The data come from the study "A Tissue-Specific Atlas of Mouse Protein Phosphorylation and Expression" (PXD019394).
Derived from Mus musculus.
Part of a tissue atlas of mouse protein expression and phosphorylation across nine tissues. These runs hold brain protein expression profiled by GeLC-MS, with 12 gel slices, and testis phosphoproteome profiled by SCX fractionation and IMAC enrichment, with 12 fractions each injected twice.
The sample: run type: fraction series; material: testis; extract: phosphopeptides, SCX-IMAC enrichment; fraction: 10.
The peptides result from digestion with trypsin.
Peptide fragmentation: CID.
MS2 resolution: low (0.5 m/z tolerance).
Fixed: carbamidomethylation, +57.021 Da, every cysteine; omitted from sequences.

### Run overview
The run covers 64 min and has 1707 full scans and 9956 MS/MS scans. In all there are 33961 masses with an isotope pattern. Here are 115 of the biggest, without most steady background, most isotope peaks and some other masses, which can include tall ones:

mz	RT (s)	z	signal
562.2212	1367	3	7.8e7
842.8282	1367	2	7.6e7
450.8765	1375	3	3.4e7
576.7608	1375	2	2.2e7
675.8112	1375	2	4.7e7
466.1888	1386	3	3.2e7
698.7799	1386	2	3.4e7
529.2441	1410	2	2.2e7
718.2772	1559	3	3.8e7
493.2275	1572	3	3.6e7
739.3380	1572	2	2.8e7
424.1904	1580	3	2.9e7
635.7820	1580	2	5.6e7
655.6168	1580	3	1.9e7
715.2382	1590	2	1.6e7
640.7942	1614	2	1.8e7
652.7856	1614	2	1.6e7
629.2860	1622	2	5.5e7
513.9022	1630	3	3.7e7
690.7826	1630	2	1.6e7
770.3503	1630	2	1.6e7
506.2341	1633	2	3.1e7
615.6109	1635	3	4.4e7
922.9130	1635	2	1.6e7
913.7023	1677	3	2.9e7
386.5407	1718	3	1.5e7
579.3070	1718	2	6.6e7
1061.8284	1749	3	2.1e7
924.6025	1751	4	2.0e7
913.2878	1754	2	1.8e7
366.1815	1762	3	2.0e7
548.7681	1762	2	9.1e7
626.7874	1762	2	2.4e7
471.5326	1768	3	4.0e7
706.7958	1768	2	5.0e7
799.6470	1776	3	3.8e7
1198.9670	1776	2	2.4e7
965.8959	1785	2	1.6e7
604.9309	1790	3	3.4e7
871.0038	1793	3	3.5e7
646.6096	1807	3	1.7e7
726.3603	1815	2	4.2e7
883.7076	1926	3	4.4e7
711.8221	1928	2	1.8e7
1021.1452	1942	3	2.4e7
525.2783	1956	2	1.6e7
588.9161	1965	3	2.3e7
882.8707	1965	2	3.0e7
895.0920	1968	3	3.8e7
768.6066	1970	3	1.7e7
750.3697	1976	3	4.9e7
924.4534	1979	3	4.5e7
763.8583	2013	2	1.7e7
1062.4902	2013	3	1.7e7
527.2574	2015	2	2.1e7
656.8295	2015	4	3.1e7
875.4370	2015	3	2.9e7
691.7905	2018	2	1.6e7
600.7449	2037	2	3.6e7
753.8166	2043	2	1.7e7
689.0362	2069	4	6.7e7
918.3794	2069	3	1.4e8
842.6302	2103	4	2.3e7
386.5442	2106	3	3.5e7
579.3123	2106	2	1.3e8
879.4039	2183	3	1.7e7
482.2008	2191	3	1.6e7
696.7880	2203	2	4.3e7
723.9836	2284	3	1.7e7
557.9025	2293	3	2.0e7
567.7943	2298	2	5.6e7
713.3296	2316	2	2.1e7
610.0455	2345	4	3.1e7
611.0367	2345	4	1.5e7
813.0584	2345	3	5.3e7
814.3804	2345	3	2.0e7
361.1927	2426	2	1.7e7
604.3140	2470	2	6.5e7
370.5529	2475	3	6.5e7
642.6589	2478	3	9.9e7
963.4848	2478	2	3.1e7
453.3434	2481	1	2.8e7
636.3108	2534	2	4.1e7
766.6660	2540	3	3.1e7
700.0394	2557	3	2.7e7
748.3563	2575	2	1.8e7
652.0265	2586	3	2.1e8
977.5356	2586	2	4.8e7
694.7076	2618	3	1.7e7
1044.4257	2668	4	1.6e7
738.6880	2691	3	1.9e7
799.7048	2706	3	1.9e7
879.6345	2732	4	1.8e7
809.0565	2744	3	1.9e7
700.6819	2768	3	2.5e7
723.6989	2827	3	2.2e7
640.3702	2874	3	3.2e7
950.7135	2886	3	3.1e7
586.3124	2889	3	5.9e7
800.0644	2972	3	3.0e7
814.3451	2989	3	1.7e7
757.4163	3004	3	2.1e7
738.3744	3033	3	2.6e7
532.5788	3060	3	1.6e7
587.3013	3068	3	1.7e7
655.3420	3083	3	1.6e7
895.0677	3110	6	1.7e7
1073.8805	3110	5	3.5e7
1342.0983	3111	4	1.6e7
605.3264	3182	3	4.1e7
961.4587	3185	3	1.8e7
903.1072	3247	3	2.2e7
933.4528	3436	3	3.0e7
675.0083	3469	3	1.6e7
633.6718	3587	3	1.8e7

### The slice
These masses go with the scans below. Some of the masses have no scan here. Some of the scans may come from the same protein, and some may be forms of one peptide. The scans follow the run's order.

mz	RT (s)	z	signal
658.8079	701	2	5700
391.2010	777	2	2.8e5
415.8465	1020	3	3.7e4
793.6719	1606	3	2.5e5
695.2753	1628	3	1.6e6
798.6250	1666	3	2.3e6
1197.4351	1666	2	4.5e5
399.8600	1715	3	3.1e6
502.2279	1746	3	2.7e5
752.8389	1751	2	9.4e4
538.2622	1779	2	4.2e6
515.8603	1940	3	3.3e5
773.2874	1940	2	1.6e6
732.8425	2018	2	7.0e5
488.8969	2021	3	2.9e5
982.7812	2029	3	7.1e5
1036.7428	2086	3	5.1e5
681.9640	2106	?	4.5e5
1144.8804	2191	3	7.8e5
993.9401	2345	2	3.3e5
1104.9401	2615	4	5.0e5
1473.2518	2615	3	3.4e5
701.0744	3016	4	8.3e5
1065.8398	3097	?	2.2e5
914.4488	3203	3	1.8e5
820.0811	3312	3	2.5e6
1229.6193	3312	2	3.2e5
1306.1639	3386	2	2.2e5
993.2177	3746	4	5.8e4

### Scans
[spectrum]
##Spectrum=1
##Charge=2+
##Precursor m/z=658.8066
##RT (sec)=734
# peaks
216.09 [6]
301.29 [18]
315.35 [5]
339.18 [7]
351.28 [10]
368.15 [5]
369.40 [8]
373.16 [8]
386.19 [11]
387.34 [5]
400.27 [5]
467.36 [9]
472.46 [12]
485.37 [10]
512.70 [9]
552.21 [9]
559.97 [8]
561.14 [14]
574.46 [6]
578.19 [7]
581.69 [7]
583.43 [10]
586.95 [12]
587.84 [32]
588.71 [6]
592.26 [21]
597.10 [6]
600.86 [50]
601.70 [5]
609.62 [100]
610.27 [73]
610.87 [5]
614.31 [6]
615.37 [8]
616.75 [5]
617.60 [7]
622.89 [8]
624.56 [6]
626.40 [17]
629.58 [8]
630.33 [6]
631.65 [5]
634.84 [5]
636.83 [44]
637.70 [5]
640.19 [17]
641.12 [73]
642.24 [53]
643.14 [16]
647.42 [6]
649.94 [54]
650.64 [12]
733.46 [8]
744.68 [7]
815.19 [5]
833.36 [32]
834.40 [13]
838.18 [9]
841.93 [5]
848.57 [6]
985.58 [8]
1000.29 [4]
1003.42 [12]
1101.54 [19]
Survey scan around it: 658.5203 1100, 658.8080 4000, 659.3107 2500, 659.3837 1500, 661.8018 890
Peptide call: SKTS(ph)PVASGSTSK
P(correct): 0.75
Not ruled out: SKT(ph)SPVASGSTSK (0.05)
Protein: Centrosomal protein of 170 kDa (Cep170, Q6A065)
Peak labels for the first candidate:
  386.19 b4-H3PO4
  609.62 prec-H3PO4^2
  615.37 y12^2
  649.94 prec-H2O^2
  650.64 prec-NH3^2
  733.46 b7-H2O
  833.36 y9
  834.40 y9 13C
  838.18 b8
  985.58 b11-H3PO4
  1000.29 y10
  1003.42 y11-H3PO4
  1101.54 y11

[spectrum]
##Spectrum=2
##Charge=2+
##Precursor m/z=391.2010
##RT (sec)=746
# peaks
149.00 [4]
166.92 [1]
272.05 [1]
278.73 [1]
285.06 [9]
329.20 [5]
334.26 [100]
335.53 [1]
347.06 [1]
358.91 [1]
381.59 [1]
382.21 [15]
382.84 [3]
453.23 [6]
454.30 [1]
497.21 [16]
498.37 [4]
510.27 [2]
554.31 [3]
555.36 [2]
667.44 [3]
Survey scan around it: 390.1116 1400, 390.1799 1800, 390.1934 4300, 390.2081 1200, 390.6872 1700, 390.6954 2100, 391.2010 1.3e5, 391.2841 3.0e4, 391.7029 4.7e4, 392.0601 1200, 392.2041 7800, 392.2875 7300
Peptide call: no peptide assigned

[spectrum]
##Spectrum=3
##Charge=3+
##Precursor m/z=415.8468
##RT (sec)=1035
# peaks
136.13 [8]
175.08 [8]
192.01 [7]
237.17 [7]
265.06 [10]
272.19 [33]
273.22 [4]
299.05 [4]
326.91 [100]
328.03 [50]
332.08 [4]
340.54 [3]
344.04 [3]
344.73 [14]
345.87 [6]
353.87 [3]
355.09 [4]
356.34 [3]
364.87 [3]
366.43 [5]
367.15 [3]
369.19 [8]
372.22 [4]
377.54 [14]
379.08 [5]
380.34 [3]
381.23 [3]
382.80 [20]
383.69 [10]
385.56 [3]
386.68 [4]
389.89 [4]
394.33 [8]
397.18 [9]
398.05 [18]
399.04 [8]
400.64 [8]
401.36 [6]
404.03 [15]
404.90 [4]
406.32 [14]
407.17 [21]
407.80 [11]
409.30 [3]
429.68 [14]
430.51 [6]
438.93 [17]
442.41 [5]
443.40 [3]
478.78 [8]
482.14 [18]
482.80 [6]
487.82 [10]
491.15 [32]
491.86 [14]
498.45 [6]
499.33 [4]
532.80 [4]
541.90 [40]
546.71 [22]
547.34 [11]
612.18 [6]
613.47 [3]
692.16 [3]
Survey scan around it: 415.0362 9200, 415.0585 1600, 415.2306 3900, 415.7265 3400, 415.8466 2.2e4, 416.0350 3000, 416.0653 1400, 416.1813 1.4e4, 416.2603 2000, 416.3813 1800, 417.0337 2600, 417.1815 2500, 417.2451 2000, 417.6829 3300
Peptide call: YTEQERS(ph)PR
P(correct): 0.95
Protein: Pre-mRNA-splicing factor CWC22 homolog (Cwc22, Q8C5N3)
Peak labels:
  175.08 y1
  237.17 a2
  265.06 b2
  272.19 y2
  404.03 b6^2
  438.93 y3 or b7-H3PO4^2
  487.82 b7^2
  491.15 y7^2
  541.90 y8^2

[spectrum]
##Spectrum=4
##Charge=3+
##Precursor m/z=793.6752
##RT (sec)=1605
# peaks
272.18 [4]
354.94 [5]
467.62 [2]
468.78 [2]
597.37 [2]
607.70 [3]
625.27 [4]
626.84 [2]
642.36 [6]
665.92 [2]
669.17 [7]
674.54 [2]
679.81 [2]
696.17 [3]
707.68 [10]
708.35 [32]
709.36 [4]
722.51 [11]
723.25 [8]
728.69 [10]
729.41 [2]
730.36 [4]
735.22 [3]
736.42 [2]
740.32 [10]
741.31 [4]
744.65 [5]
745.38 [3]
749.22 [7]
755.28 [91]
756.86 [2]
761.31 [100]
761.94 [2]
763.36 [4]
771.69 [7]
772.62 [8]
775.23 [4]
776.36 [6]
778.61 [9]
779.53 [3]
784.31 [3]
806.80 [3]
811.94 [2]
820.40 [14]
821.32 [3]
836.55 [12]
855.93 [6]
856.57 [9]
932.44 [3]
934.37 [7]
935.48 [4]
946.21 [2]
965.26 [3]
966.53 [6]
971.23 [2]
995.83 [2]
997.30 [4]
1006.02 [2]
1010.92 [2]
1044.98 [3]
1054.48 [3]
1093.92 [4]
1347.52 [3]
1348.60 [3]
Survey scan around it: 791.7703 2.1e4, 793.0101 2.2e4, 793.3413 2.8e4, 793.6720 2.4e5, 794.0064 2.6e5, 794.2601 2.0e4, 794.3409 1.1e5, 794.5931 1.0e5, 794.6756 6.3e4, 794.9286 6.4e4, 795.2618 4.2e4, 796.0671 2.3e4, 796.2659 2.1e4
Peptide call: RDS(ph)TEAPKPESS(ph)PEPPPGQGR
P(correct): 0.35
Not ruled out: RDS(ph)TEAPKPES(ph)SPEPPPGQGR (0.35); RDST(ph)EAPKPESS(ph)PEPPPGQGR (0.15); RDST(ph)EAPKPES(ph)SPEPPPGQGR (0.15)
Protein: Integrator complex subunit 1 (Ints1, Q6P4S8)
Peak labels for the first candidate:
  272.18 b2
  642.36 b6-H3PO4
  669.17 b5
  674.54 b12-H3PO4^2
  707.68 y13^2
  708.35 y7
  709.36 y7 13C
  740.32 b6
  741.31 b6 13C
  761.31 prec-H3PO4^3
  820.40 y15^2 or y8-NH3
  836.55 b14^2
  855.93 y16^2
  934.37 y9
  935.48 y9 13C
  965.26 b8
  1347.52 b12-H3PO4
  1348.60 b12-H3PO4 13C

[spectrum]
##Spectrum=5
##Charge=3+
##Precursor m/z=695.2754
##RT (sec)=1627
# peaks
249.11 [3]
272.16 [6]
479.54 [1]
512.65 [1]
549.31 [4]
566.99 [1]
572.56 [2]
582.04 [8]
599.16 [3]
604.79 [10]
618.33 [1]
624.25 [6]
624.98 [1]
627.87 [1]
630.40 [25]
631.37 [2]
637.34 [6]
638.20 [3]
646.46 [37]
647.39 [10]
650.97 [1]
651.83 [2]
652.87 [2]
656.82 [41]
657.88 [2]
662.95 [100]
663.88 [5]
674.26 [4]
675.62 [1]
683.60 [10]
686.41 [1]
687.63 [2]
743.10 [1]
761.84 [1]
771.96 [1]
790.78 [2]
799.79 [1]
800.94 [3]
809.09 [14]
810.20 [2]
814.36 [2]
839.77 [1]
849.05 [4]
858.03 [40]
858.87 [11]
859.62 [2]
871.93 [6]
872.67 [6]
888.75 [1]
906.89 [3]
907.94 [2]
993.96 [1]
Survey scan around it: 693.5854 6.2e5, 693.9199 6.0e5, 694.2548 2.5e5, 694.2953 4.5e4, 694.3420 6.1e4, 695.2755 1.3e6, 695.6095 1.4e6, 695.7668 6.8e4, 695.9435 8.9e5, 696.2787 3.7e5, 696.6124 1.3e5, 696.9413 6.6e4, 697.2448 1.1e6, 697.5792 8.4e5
Peptide call: SSS(ph)PEDRYTEQERS(ph)PR
P(correct): 0.25
Not ruled out: S(ph)SSPEDRYTEQERS(ph)PR (0.10); SS(ph)SPEDRYTEQERS(ph)PR (0.05)
Protein: Pre-mRNA-splicing factor CWC22 homolog (Cwc22, Q8C5N3), if the peptide is right
Peak labels for the first candidate:
  249.11 y4-H3PO4^2
  272.16 y2
  604.79 b15-H3PO4^3 or y14-H3PO4^3
  662.95 prec-H3PO4^3
  858.03 b14-H3PO4^2
  871.93 y13^2

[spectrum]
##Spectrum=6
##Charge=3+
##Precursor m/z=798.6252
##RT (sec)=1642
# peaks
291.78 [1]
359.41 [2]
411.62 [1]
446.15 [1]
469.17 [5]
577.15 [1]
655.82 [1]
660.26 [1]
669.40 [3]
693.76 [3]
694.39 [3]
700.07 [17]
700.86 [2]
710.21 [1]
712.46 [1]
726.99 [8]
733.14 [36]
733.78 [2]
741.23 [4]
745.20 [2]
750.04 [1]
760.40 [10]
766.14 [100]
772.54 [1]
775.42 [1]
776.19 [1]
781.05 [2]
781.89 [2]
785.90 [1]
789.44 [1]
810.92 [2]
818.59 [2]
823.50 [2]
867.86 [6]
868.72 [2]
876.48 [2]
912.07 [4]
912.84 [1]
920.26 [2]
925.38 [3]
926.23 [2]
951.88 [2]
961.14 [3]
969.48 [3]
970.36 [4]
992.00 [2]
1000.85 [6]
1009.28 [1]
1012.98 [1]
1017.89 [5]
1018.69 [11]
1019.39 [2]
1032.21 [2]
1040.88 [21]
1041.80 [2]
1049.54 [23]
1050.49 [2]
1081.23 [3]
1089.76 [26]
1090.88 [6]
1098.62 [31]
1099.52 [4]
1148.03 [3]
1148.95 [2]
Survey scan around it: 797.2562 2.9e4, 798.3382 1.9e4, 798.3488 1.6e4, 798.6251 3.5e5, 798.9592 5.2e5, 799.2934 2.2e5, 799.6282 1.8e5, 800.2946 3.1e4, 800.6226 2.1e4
Peptide call: VVCDADDS(ph)DSDVVS(ph)DKS(ph)GKR
P(correct): 0.75
Not ruled out: VVCDADDS(ph)DS(ph)DVVSDKS(ph)GKR (0.10); VVCDADDS(ph)DS(ph)DVVS(ph)DKSGKR (0.05)
Protein: Protein IWS1 homolog (Iws1, Q8C1D8)
Peak labels for the first candidate:
  469.17 y7^2
  669.40 y11^2
  700.07 y18-H3PO4^3
  726.99 y12^2
  766.14 prec-H3PO4^3
  867.86 y14^2
  876.48 y15-H3PO4^2
  912.07 y16-H3PO4^2
  920.26 y7-NH3
  961.14 y16^2
  1017.89 b17^2
  1018.69 y17^2
  1049.54 y18-H3PO4^2
  1089.76 y18-H2O^2 or y18-NH3^2
  1098.62 y18^2
  1148.03 y19^2

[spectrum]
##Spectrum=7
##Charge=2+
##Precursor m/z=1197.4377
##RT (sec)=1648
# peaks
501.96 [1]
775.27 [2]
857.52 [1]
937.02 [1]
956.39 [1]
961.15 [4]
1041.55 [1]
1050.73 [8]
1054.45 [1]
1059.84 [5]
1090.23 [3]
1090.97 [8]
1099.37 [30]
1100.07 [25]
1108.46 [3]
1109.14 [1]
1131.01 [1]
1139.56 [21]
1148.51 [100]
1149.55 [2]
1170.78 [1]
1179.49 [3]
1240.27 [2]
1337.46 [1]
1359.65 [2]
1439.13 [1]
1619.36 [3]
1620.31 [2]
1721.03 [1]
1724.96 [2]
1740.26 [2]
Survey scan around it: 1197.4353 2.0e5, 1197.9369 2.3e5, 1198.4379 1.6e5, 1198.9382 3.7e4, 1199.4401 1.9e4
Peptide call: VVCDADDS(ph)DS(ph)DVVS(ph)DKSGKR
P(correct): 0.35
Not ruled out: VVCDADDS(ph)DS(ph)DVVSDKS(ph)GKR (0.35); VVCDADDS(ph)DSDVVS(ph)DKS(ph)GKR (0.10)
Protein: Protein IWS1 homolog (Iws1, Q8C1D8), if the peptide is right
Peak labels for the first candidate:
  775.27 b7
  956.39 y8
  961.15 y16^2
  1099.37 y19-H3PO4^2
  1148.51 prec-H3PO4^2
  1619.36 y13
  1620.31 y13 13C

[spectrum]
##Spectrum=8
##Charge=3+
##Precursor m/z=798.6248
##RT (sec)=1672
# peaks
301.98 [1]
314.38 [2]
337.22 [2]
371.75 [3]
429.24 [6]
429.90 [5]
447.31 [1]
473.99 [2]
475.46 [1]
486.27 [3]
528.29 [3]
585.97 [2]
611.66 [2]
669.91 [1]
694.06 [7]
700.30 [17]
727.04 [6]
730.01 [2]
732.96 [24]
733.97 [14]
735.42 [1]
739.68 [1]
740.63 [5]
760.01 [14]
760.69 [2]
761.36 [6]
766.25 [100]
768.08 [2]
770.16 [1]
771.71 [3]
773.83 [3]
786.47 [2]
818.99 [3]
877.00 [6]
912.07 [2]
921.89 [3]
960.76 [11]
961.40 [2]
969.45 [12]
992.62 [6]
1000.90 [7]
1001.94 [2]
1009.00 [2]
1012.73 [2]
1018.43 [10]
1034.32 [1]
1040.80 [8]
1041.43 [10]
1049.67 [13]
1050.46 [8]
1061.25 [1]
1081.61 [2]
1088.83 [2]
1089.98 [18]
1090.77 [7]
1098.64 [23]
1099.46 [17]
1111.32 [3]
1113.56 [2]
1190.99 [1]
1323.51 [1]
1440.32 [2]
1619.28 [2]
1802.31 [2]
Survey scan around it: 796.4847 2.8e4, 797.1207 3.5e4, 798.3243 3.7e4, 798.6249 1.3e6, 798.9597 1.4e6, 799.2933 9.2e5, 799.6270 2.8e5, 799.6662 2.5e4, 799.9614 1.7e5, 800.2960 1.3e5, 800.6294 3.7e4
Peptide call: VVCDADDS(ph)DS(ph)DVVS(ph)DKSGKR
P(correct): 0.80
Not ruled out: VVCDADDS(ph)DS(ph)DVVSDKS(ph)GKR (0.15)
Protein: Protein IWS1 homolog (Iws1, Q8C1D8)
Peak labels for the first candidate:
  429.90 y8-H3PO4^2
  700.30 y18-H3PO4^3
  732.96 y18^3 or y19-H3PO4^3
  761.36 y13-H3PO4^2
  766.25 prec-H3PO4^3
  818.99 y14-H3PO4^2
  912.07 y16-H3PO4^2
  960.76 y16^2
  1049.67 y18-H3PO4^2
  1098.64 y18^2

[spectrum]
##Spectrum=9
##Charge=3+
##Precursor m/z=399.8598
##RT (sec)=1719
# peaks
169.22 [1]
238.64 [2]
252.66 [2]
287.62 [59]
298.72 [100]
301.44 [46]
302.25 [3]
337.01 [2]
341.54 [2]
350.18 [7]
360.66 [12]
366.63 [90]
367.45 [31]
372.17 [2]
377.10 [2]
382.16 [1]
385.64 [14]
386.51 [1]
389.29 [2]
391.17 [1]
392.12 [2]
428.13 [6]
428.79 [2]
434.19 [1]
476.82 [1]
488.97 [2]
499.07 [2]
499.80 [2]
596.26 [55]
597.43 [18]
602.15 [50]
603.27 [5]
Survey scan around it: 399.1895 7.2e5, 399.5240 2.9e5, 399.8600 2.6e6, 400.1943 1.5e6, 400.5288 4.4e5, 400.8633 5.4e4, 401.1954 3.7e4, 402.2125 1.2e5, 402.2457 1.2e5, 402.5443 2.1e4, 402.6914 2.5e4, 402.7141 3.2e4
Peptide call: S(ph)HSPLPAPPSK
P(correct): 0.55
Not ruled out: SHS(ph)PLPAPPSK (0.40)
Protein: Serine/arginine-rich splicing factor 6 (Srsf6, Q3TWW8)
Peak labels for the first candidate:
  252.66 b5-H3PO4^2
  298.72 y6^2
  301.44 b5^2 or b6-H3PO4^2
  337.01 b7-H3PO4^2
  350.18 b6^2
  385.64 b7^2
  392.12 b3
  428.13 y4
  596.26 y6
  597.43 y6 13C
  602.15 b5
  603.27 b5 13C

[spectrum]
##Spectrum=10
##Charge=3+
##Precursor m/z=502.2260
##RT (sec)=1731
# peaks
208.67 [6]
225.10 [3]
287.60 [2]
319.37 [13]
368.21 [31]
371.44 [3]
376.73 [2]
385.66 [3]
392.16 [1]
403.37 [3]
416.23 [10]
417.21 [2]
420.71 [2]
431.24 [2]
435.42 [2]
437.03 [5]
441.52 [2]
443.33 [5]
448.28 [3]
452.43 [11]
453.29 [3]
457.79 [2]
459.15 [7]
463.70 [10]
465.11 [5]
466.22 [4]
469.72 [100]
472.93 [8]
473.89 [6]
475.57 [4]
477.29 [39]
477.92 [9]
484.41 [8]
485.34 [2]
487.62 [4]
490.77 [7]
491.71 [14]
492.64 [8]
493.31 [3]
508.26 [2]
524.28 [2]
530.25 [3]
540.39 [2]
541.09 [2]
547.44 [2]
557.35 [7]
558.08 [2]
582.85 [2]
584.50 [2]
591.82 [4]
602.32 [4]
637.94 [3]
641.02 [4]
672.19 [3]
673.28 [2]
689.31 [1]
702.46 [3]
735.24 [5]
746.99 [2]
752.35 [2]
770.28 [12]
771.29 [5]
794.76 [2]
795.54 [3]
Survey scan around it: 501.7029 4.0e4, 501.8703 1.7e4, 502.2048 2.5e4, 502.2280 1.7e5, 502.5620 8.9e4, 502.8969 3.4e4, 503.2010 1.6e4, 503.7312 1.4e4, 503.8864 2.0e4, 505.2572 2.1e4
Peptide call: SHS(ph)PLPAPPS(ph)KAR
P(correct): 0.95
Protein: Serine/arginine-rich splicing factor 6 (Srsf6, Q3TWW8)
Peak labels:
  225.10 b2
  319.37 y6-H3PO4^2
  368.21 y6^2
  452.43 y8^2
  469.72 prec-H3PO4^3
  540.39 y5-H3PO4
  541.09 y4
  602.32 b5
  735.24 y6
  770.28 b7
  771.29 b7 13C

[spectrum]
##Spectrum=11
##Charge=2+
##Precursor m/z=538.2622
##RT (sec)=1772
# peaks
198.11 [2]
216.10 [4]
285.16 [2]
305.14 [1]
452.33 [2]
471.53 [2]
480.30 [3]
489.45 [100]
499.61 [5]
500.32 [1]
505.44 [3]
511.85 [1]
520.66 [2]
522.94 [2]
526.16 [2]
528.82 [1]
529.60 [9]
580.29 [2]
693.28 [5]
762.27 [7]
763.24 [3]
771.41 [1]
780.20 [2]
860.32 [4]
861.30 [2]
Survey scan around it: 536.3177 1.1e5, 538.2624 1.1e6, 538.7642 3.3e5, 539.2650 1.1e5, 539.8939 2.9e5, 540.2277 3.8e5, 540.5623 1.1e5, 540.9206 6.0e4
Peptide call: SKS(ph)LQFTGK
P(correct): 0.75
Not ruled out: S(ph)KSLQFTGK (0.20)
Protein: SUN domain-containing ossification factor (Suco, Q8C341)
Peak labels for the first candidate:
  198.11 b2-H2O
  216.10 b2
  285.16 b3-H3PO4
  305.14 y3
  489.45 prec-H3PO4^2
  526.16 b5-H3PO4
  693.28 y6
  762.27 y7-H3PO4
  763.24 y7-H3PO4 13C
  860.32 y7
  861.30 y7 13C

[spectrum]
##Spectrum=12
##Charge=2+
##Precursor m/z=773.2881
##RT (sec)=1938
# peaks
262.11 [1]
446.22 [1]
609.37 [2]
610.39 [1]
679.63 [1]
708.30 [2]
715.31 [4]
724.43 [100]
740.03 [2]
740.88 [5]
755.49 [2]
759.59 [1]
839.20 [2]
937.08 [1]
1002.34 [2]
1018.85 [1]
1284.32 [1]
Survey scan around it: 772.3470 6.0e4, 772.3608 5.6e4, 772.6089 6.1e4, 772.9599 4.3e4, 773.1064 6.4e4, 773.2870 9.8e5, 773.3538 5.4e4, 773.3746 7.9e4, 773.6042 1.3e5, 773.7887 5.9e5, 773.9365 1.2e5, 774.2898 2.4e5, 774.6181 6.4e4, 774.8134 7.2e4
Peptide call: RGYS(ph)YDDSMESR
P(correct): 0.80
Not ruled out: RGY(ph)SYDDSMESR (0.05)
Protein: Pre-mRNA-splicing factor CWC22 homolog (Cwc22, Q8C5N3)
Peak labels for the first candidate:
  262.11 y2
  446.22 b4-H3PO4
  724.43 prec-H3PO4^2
  1002.34 y8
  1284.32 b10

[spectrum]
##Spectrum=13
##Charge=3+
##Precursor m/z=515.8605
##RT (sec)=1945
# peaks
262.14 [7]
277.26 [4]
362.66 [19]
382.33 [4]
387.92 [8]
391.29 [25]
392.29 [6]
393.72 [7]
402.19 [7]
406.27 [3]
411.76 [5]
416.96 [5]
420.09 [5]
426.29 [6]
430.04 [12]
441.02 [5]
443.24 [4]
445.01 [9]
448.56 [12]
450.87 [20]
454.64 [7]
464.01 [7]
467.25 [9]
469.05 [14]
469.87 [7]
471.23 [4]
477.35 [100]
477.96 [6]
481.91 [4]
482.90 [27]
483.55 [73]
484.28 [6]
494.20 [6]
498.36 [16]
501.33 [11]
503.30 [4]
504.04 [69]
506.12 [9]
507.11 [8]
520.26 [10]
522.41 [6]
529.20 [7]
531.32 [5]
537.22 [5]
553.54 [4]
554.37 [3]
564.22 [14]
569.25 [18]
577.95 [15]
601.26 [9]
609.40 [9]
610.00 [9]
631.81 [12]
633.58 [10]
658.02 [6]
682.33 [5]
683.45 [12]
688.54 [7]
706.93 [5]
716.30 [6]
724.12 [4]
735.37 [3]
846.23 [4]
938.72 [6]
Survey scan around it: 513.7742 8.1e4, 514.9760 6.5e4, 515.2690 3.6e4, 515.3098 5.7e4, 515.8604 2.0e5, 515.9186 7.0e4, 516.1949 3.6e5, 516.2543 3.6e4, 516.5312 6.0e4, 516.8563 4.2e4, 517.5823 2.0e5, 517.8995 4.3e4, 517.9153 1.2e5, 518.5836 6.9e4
Peptide call: RGYS(ph)YDDSMESR
P(correct): 0.70
Not ruled out: RGY(ph)SYDDSMESR (0.15); RGYSY(ph)DDSMESR (0.15)
Protein: Pre-mRNA-splicing factor CWC22 homolog (Cwc22, Q8C5N3)
Peak labels for the first candidate:
  262.14 y2
  362.66 y6^2 or b6-H3PO4^2
  391.29 y3
  392.29 y3 13C
  469.05 b7^2
  483.55 prec-H3PO4^3
  529.20 b9-H3PO4^2
  569.25 b9-H2O^2
  609.40 y5 or b5-H3PO4

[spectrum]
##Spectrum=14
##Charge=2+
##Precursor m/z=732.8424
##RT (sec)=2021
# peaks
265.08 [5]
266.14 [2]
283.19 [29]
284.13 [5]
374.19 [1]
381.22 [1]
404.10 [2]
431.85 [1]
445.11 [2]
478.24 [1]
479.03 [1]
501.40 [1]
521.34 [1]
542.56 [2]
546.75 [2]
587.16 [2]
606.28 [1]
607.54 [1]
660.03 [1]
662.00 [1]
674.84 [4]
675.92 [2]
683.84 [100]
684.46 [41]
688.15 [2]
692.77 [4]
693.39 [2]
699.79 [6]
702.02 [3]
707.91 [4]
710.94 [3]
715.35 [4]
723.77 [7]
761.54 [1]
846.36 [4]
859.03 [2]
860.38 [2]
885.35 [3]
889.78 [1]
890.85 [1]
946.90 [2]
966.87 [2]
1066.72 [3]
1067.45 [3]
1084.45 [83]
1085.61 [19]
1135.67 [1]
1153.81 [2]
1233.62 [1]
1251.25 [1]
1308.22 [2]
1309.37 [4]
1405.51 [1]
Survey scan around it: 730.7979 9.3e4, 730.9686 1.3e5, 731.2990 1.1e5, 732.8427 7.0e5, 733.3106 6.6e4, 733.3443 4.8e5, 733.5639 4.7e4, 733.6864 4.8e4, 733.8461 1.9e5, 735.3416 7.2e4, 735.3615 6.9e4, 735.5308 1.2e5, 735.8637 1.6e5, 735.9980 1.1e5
Peptide call: RGS(ph)PPNAVQMATR
P(correct): 0.99
Protein: Coiled-coil domain-containing protein 116 (Ccdc116, Q80X53)
Peak labels:
  283.19 b3-H3PO4
  683.84 prec-H3PO4^2
  723.77 prec-H2O^2
  761.54 b8-H3PO4
  1066.72 y10-H2O
  1067.45 y10-NH3
  1084.45 y10
  1085.61 y10 13C

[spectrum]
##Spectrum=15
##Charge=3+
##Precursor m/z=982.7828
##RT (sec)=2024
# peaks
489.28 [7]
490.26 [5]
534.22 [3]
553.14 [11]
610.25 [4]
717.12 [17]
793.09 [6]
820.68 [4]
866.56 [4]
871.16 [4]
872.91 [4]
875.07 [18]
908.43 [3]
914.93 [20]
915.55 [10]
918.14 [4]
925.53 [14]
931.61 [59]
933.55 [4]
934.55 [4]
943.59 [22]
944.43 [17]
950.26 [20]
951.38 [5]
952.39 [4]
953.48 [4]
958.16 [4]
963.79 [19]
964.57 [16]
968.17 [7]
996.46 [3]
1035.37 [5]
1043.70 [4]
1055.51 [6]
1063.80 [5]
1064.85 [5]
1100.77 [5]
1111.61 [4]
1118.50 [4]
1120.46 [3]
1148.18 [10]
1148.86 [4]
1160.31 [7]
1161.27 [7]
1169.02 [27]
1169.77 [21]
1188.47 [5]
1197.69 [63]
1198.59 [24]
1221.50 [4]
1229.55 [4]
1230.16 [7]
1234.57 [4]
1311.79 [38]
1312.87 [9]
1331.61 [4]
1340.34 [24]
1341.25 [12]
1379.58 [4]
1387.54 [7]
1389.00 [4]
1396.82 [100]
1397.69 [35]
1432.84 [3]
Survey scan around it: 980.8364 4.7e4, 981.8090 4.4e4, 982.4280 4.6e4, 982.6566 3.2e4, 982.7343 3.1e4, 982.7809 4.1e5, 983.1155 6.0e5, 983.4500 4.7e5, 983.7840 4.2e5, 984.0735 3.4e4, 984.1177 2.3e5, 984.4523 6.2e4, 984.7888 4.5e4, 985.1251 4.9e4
Peptide call: GPP(ox)GPMGPP(ox)GLAGPP(ox)GESGREGSP(ox)GAEGSP(ox)GR
P(correct): 0.40
Protein: Collagen alpha-1(I) chain (Col1a1, P11087), if the peptide is right
Peak labels:
  489.28 y5
  553.14 b6
  610.25 b7
  717.12 y15^2
  866.56 y18^2
  875.07 y28^3
  914.93 y19^2
  931.61 y30^3
  943.59 y20^2
  1118.50 b13
  1169.02 y25^2
  1197.69 y26^2
  1229.55 b27^2
  1311.79 y28^2
  1340.34 y29^2
  1396.82 y30^2
  1432.84 y15

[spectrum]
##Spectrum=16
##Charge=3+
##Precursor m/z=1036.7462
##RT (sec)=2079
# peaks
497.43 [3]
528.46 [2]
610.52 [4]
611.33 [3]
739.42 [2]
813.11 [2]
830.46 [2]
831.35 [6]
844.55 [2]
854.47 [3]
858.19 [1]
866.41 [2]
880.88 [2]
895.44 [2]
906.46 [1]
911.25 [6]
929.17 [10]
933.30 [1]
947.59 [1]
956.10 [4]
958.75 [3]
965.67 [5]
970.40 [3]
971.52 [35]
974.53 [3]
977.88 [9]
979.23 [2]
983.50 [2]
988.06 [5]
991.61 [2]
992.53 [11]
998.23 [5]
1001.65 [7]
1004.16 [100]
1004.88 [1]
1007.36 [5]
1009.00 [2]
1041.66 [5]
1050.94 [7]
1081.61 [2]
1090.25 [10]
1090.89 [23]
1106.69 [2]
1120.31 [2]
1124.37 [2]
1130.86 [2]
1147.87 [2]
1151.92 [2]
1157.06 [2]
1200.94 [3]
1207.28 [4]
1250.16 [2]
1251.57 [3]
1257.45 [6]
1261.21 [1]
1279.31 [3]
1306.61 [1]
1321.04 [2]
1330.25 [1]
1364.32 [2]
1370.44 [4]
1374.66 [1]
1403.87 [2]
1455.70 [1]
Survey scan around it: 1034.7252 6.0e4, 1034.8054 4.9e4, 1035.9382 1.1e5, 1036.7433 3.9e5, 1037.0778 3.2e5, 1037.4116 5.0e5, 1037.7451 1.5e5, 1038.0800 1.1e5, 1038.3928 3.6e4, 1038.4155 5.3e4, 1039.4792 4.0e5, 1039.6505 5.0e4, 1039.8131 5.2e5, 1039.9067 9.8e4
Peptide call: VS(ph)DSESEDPPRPQAS(ph)DSES(ph)EELPKPR
P(correct): 0.25
Not ruled out: VSDS(ph)ESEDPPRPQAS(ph)DSES(ph)EELPKPR (0.20); VS(ph)DSESEDPPRPQAS(ph)DS(ph)ESEELPKPR (0.20); VSDS(ph)ESEDPPRPQAS(ph)DS(ph)ESEELPKPR (0.15)
Protein: Protein IWS1 homolog (Iws1, Q8C1D8)
Peak labels for the first candidate:
  497.43 y4
  831.35 b8-H3PO4
  911.25 b8-H2O
  929.17 b8
  971.52 y25-H3PO4^3
  1004.16 prec-H3PO4^3
  1090.89 y18^2
  1200.94 b21-H3PO4^2
  1251.57 y10
  1257.45 b22-H3PO4^2
  1279.31 b11

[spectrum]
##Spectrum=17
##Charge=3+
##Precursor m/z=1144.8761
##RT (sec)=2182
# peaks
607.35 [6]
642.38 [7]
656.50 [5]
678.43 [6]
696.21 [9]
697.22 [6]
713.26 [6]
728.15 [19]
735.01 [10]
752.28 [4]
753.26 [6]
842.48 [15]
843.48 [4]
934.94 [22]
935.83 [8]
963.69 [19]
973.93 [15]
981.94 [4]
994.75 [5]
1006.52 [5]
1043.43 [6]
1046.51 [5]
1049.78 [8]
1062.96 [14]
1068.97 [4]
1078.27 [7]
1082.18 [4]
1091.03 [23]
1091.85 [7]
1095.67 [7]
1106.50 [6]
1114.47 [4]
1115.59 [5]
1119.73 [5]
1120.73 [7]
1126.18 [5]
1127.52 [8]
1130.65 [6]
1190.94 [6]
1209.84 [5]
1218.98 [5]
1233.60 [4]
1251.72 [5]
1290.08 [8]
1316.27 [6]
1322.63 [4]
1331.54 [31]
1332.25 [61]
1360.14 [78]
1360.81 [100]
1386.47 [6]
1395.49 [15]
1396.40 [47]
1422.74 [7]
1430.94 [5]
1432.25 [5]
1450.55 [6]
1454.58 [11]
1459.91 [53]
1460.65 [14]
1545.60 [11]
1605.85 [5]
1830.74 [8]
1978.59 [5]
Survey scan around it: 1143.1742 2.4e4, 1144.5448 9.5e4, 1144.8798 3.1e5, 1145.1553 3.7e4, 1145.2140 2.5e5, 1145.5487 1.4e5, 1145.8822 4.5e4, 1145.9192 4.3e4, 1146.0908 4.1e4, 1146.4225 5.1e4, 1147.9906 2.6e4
Peptide call: GNDGAVGAAGPPGPTGPT(ph)GPPGFPGAVGAKGEAGPQGAR picked at isotope +1
P(correct): 0.40
Not ruled out: GNDGAVGAAGPPGPT(ph)GPTGPPGFPGAVGAKGEAGPQGAR picked at isotope +1 (0.20)
Protein: Collagen alpha-1(I) chain (Col1a1, P11087), if the peptide is right
Peak labels for the first candidate:
  642.38 b8
  656.50 y7
  696.21 b9-NH3
  697.22 b9-NH3 13C
  713.26 b9
  752.28 b10-H2O
  753.26 b10-NH3
  842.48 y9
  843.48 y9 13C
  973.93 y33^3 or y34-H3PO4^3
  1068.97 b26-H3PO4^2
  1251.72 y14-NH3
  1331.54 y29^2
  1360.14 y30^2
  1395.49 y31^2
  1422.74 y16
  1459.91 y33^2
  1460.65 y34-H3PO4^2

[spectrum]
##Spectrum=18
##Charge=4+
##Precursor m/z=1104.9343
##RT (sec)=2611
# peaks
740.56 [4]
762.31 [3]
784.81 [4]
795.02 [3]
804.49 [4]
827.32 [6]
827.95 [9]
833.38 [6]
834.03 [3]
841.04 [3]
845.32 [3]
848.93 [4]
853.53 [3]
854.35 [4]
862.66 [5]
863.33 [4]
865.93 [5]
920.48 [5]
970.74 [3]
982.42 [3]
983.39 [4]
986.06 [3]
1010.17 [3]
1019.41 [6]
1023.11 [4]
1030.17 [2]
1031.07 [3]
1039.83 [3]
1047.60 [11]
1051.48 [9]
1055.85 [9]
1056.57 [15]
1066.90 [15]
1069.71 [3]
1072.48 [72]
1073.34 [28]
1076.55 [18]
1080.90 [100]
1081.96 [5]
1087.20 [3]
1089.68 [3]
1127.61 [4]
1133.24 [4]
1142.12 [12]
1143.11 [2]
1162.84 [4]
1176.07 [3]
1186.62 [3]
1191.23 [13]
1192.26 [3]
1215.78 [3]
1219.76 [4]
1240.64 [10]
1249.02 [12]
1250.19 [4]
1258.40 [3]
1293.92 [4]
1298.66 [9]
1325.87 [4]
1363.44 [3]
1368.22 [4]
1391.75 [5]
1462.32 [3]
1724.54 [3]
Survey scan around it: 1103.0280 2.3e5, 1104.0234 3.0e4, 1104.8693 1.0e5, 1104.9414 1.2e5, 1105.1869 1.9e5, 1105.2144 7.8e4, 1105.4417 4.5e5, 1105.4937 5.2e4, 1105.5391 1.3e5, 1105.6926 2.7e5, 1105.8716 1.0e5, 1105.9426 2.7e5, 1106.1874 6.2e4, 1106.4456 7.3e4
Peptide call: S(ph)QLDDHPESDEENFVDVGDDS(ph)DDEKFTDADKGTATDAVK
P(correct): 0.45
Not ruled out: SQLDDHPES(ph)DEENFVDVGDDS(ph)DDEKFTDADKGTATDAVK (0.25); S(ph)QLDDHPESDEENFVDVGDDSDDEKFT(ph)DADKGTATDAVK (0.05)
Protein: CCAAT/enhancer-binding protein zeta (Cebpz, P53569), if the peptide is right
Peak labels for the first candidate:
  762.31 y8
  920.48 b16-H3PO4^2
  1047.60 y19^2 or b18^2
  1055.85 b19-H3PO4^2 or y20-H3PO4^2
  1076.55 y11
  1080.90 prec-H3PO4^4
  1142.12 y22-H3PO4^2
  1191.23 y22^2
  1240.64 y23^2
  1249.02 y24-H3PO4^2

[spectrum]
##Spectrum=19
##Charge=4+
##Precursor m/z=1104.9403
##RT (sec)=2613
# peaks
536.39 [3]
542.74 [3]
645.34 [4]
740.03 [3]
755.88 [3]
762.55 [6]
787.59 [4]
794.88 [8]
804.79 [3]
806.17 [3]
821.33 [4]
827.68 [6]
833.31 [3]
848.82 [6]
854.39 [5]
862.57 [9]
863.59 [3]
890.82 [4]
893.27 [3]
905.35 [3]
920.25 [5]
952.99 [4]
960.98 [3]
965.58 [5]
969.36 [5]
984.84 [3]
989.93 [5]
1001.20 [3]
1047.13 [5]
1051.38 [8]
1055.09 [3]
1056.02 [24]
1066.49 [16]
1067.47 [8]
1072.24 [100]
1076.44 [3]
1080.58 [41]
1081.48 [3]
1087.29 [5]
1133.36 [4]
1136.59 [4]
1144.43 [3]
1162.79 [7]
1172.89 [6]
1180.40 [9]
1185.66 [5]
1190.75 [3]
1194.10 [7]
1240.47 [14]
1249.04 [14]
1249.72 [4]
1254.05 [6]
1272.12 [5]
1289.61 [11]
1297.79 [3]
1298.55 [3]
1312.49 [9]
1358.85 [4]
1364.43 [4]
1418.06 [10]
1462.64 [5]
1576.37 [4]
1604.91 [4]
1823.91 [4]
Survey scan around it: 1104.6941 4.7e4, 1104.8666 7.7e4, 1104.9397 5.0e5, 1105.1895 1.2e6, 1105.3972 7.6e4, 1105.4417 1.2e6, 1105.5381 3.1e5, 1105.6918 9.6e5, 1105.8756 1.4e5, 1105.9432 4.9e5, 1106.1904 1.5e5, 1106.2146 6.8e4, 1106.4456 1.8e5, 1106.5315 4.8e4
Peptide call: S(ph)QLDDHPESDEENFVDVGDDS(ph)DDEKFTDADKGTATDAVK
P(correct): 0.35
Not ruled out: SQLDDHPES(ph)DEENFVDVGDDS(ph)DDEKFTDADKGTATDAVK (0.30); S(ph)QLDDHPESDEENFVDVGDDSDDEKFT(ph)DADKGTATDAVK (0.10); SQLDDHPES(ph)DEENFVDVGDDSDDEKFT(ph)DADKGTATDAVK (0.05)
Protein: CCAAT/enhancer-binding protein zeta (Cebpz, P53569)
Peak labels for the first candidate:
  740.03 b13-H3PO4^2
  762.55 y8
  862.57 b14^2
  1056.02 b19-H3PO4^2 or y20-H3PO4^2
  1072.24 y29^3 or b9-NH3
  1080.58 prec-H3PO4^4
  1240.47 y23^2
  1249.04 y24-H3PO4^2
  1364.43 b12-H3PO4
  1462.64 b12

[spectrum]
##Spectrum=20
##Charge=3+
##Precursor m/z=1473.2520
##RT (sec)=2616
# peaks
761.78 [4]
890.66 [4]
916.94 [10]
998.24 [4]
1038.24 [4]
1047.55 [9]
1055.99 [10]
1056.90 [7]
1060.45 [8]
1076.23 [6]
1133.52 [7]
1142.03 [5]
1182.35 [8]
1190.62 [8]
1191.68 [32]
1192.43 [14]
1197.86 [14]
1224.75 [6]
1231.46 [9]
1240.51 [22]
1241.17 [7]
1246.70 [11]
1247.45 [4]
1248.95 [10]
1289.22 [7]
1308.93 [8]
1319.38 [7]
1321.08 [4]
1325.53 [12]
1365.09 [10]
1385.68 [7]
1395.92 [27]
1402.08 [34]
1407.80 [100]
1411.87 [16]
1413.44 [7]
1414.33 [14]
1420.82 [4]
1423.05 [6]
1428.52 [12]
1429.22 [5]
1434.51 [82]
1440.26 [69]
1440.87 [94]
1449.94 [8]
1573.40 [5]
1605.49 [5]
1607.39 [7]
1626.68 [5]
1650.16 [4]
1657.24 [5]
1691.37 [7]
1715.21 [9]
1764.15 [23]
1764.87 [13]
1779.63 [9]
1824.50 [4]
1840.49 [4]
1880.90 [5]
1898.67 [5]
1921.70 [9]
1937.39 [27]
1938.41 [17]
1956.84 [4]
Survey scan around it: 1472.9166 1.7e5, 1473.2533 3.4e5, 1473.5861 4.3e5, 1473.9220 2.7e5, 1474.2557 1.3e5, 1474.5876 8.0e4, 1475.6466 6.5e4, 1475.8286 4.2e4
Peptide call: S(ph)QLDDHPESDEENFVDVGDDS(ph)DDEKFTDADKGTATDAVK picked at isotope +1
P(correct): 0.40
Not ruled out: SQLDDHPES(ph)DEENFVDVGDDS(ph)DDEKFTDADKGTATDAVK picked at isotope +1 (0.25); S(ph)QLDDHPESDEENFVDVGDDSDDEKFT(ph)DADKGTATDAVK picked at isotope +1 (0.10); SQLDDHPES(ph)DEENFVDVGDDSDDEKFT(ph)DADKGTATDAVK picked at isotope +1 (0.05)
Protein: CCAAT/enhancer-binding protein zeta (Cebpz, P53569)
Peak labels for the first candidate:
  890.66 y9
  1047.55 y19^2 or b18^2
  1055.99 b19-H3PO4^2 or y20-H3PO4^2
  1142.03 y22-H3PO4^2
  1191.68 y12
  1231.46 y23-H2O^2
  1240.51 y23^2
  1248.95 y24-H3PO4^2
  1289.22 y24-H2O^2
  1429.22 y27-H3PO4^2
  1434.51 a12
  1440.26 prec-H3PO4^3
  1607.39 y29^2
  1715.21 b30-H3PO4^2
  1764.15 b30^2
  1779.63 b31-H3PO4^2
  1880.90 y34-H2O^2

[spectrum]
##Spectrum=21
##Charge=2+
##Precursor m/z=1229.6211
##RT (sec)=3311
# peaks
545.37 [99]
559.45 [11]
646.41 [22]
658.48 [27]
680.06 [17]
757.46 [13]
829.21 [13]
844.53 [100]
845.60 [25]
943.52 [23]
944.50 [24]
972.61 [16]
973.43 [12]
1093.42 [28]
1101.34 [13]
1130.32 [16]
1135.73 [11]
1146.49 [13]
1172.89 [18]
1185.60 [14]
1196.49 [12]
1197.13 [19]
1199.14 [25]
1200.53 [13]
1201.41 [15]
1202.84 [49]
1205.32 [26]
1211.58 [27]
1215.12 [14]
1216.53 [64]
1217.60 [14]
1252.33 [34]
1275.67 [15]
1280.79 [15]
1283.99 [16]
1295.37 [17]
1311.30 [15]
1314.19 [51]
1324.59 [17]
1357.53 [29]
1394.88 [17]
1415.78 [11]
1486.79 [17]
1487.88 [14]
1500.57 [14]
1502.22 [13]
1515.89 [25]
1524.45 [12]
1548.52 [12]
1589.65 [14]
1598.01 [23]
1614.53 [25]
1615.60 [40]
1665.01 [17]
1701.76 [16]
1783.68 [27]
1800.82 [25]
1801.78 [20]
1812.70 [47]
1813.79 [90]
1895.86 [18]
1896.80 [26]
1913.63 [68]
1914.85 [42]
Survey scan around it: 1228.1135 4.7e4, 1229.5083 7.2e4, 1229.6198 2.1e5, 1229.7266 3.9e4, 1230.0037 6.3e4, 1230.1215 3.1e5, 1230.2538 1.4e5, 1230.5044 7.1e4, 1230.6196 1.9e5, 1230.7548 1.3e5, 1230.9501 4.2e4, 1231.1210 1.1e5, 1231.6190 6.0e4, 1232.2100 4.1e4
Peptide call: MGLKDTPTQEDWLVSVLPEGSR
P(correct): 0.99
Protein: Xaa-Pro aminopeptidase 1 (Xpnpep1, Q6P1B1)
Peak labels:
  545.37 y5 or b5
  646.41 b6
  658.48 y6
  757.46 y7
  844.53 y8 or b8
  943.52 y9
  944.50 a9
  972.61 b9
  973.43 b9 13C
  1101.34 b10
  1135.73 y20^2
  1216.53 b11
  1217.60 b11 13C
  1357.53 y12
  1486.79 y13
  1487.88 y13 13C
  1614.53 y14 or b14
  1701.76 b15
  1783.68 b16-NH3
  1800.82 b16
  1801.78 b16 13C
  1812.70 y16
  1895.86 b17-H2O or y17-H2O
  1896.80 b17-NH3 or y17-NH3
  1913.63 y17 or b17

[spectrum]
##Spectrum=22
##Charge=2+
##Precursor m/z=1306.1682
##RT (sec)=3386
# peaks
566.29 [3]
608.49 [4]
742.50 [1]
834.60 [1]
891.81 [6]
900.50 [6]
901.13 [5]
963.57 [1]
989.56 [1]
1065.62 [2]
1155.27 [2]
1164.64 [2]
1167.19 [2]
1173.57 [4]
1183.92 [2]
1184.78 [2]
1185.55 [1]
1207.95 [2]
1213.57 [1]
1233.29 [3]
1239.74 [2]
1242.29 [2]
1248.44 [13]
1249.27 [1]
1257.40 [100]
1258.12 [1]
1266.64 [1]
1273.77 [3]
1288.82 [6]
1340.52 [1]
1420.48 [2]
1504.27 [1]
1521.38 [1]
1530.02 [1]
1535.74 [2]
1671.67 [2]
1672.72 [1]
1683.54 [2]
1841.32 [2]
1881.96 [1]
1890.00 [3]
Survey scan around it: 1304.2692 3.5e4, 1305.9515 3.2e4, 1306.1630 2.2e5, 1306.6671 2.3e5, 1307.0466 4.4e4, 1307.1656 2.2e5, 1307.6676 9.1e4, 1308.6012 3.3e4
Peptide call: (pyro)-QGS(ph)FTIDKPSSNIPIELIPHINK
P(correct): 0.65
Not ruled out: (pyro)-QGSFT(ph)IDKPSSNIPIELIPHINK (0.15)
Protein: Centrosomal protein of 170 kDa (Cep170, Q6A065), if the peptide is right
Peak labels for the first candidate:
  566.29 b5-H2O
  608.49 y5
  900.50 y16^2
  963.57 y8
  1167.19 b21-H2O^2
  1173.57 y10
  1233.29 b22^2
  1257.40 prec-H3PO4^2
  1340.52 b13-H3PO4
  1671.67 y15
  1672.72 y15 13C

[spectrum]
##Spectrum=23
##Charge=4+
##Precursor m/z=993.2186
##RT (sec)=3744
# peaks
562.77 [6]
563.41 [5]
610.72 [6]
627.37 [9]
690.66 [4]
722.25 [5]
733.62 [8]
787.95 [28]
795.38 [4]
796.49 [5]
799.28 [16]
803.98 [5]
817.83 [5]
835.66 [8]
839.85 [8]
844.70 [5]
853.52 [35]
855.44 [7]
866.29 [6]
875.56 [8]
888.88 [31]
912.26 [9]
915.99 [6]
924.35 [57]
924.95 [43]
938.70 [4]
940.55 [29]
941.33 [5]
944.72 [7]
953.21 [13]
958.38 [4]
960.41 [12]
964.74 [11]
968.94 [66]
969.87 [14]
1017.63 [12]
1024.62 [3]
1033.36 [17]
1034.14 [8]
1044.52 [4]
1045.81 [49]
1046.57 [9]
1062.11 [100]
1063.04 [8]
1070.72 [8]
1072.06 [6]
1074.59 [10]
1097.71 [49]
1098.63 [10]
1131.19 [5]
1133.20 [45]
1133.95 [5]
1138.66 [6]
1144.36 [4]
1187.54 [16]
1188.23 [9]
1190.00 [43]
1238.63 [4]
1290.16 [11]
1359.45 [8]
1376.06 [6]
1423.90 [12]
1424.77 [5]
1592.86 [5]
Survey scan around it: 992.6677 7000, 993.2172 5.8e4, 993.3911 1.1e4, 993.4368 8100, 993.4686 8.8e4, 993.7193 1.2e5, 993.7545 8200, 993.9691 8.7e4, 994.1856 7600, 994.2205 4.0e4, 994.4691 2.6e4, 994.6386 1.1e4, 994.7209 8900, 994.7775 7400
Peptide call: RTS(ph)S(ph)EDLRDATSLLAAGEGGLLDEVEPLRPDELER
P(correct): 0.25
Not ruled out: RT(ph)SS(ph)EDLRDATSLLAAGEGGLLDEVEPLRPDELER (0.10); RT(ph)S(ph)SEDLRDATSLLAAGEGGLLDEVEPLRPDELER (0.10); RTS(ph)SEDLRDATS(ph)LLAAGEGGLLDEVEPLRPDELER (0.10)
Protein: SLAIN motif-containing protein 2 (Slain2, Q8CI08), if the peptide is right
Peak labels for the first candidate:
  562.77 y9^2
  610.72 b9^2
  627.37 y10^2
  799.28 y13^2
  839.85 b15-H3PO4^2
  853.52 b14^2
  855.44 y14^2
  875.56 b16-H3PO4^2
  888.88 b15^2
  912.26 y15^2
  924.35 b16^2
  940.55 y16^2
  953.21 b17^2
  960.41 y17-H2O^2 or y17-NH3^2
  968.94 prec-H3PO4^4
  1017.63 b18^2
  1033.36 y18^2
  1045.81 b19^2 or y29^3
  1062.11 y19^2
  1074.59 b20^2
  1097.71 y20^2
  1131.19 b21^2
  1133.20 y21^2
  1138.66 b22-H3PO4^2
  1187.54 b22^2
  1190.00 y22^2
  1290.16 y24^2
  1359.45 b25^2
  1376.06 y26^2
  1423.90 b26^2

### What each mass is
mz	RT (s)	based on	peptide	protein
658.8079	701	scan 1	SKTS(ph)PVASGSTSK (site uncertain)	Cep170
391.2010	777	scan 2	unassigned	-
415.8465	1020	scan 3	YTEQERS(ph)PR	Cwc22
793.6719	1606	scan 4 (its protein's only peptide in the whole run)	RDS(ph)TEAPKPESS(ph)PEPPPGQGR (site uncertain)	Ints1 (rests on one peptide)
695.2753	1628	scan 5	SSS(ph)PEDRYTEQERS(ph)PR (only a guess)	Cwc22, if the peptide is right
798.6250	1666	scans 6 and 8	VVCDADDS(ph)DS(ph)DVVS(ph)DKSGKR (site uncertain)	Iws1
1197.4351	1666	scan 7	VVCDADDS(ph)DS(ph)DVVS(ph)DKSGKR (only a guess)	Iws1, if the peptide is right
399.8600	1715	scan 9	S(ph)HSPLPAPPSK (site uncertain)	Srsf6
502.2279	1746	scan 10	SHS(ph)PLPAPPS(ph)KAR	Srsf6
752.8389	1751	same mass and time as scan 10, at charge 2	SHS(ph)PLPAPPS(ph)KAR	Srsf6
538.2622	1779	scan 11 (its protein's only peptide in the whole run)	SKS(ph)LQFTGK (site uncertain)	Suco (rests on one peptide)
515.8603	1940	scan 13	RGYS(ph)YDDSMESR (site uncertain)	Cwc22
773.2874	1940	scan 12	RGYS(ph)YDDSMESR (site uncertain)	Cwc22
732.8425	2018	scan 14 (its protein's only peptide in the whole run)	RGS(ph)PPNAVQMATR	Ccdc116 (rests on one peptide)
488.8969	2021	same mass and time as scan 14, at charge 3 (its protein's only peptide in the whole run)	RGS(ph)PPNAVQMATR	Ccdc116 (rests on one peptide)
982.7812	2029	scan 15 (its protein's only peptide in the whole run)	GPP(ox)GPMGPP(ox)GLAGPP(ox)GESGREGSP(ox)GAEGSP(ox)GR (only a guess)	Col1a1, if the peptide is right (rests on one peptide)
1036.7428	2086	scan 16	VS(ph)DSESEDPPRPQAS(ph)DSES(ph)EELPKPR (site uncertain)	Iws1
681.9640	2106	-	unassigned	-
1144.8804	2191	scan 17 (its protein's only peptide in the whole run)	GNDGAVGAAGPPGPTGPT(ph)GPPGFPGAVGAKGEAGPQGAR picked at isotope +1 (only a guess)	Col1a1, if the peptide is right (rests on one peptide)
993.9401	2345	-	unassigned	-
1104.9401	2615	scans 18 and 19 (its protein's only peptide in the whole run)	S(ph)QLDDHPESDEENFVDVGDDS(ph)DDEKFTDADKGTATDAVK (only a guess)	Cebpz, if the peptide is right (rests on one peptide)
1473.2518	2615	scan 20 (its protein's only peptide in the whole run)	S(ph)QLDDHPESDEENFVDVGDDS(ph)DDEKFTDADKGTATDAVK picked at isotope +1 (site uncertain)	Cebpz (rests on one peptide)
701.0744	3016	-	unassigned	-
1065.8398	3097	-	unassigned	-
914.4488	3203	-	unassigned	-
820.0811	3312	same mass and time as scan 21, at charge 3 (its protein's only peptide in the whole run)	MGLKDTPTQEDWLVSVLPEGSR	Xpnpep1 (rests on one peptide)
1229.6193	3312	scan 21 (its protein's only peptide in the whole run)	MGLKDTPTQEDWLVSVLPEGSR	Xpnpep1 (rests on one peptide)
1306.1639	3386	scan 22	(pyro)-QGS(ph)FTIDKPSSNIPIELIPHINK (uncertain)	Cep170, if the peptide is right
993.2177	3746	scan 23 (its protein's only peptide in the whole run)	RTS(ph)S(ph)EDLRDATSLLAAGEGGLLDEVEPLRPDELER (only a guess)	Slain2, if the peptide is right (rests on one peptide)

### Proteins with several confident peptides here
- Scans 3, 12 and 13: 2 peptides of Pre-mRNA-splicing factor CWC22 homolog (Cwc22, Q8C5N3). These scans cover residues 32-40 and 57-68 of its 908 residues. Scan 5 may belong here too.
- Scans 6, 8 and 16: 2 peptides of Protein IWS1 homolog (Iws1, Q8C1D8). These scans cover residues 195-220 and 359-378 of its 766 residues. Scan 7 may belong here too.
- Scans 9 and 10: 2 peptides of Serine/arginine-rich splicing factor 6 (Srsf6, Q3TWW8). These scans cover residues 301-313 of its 339 residues.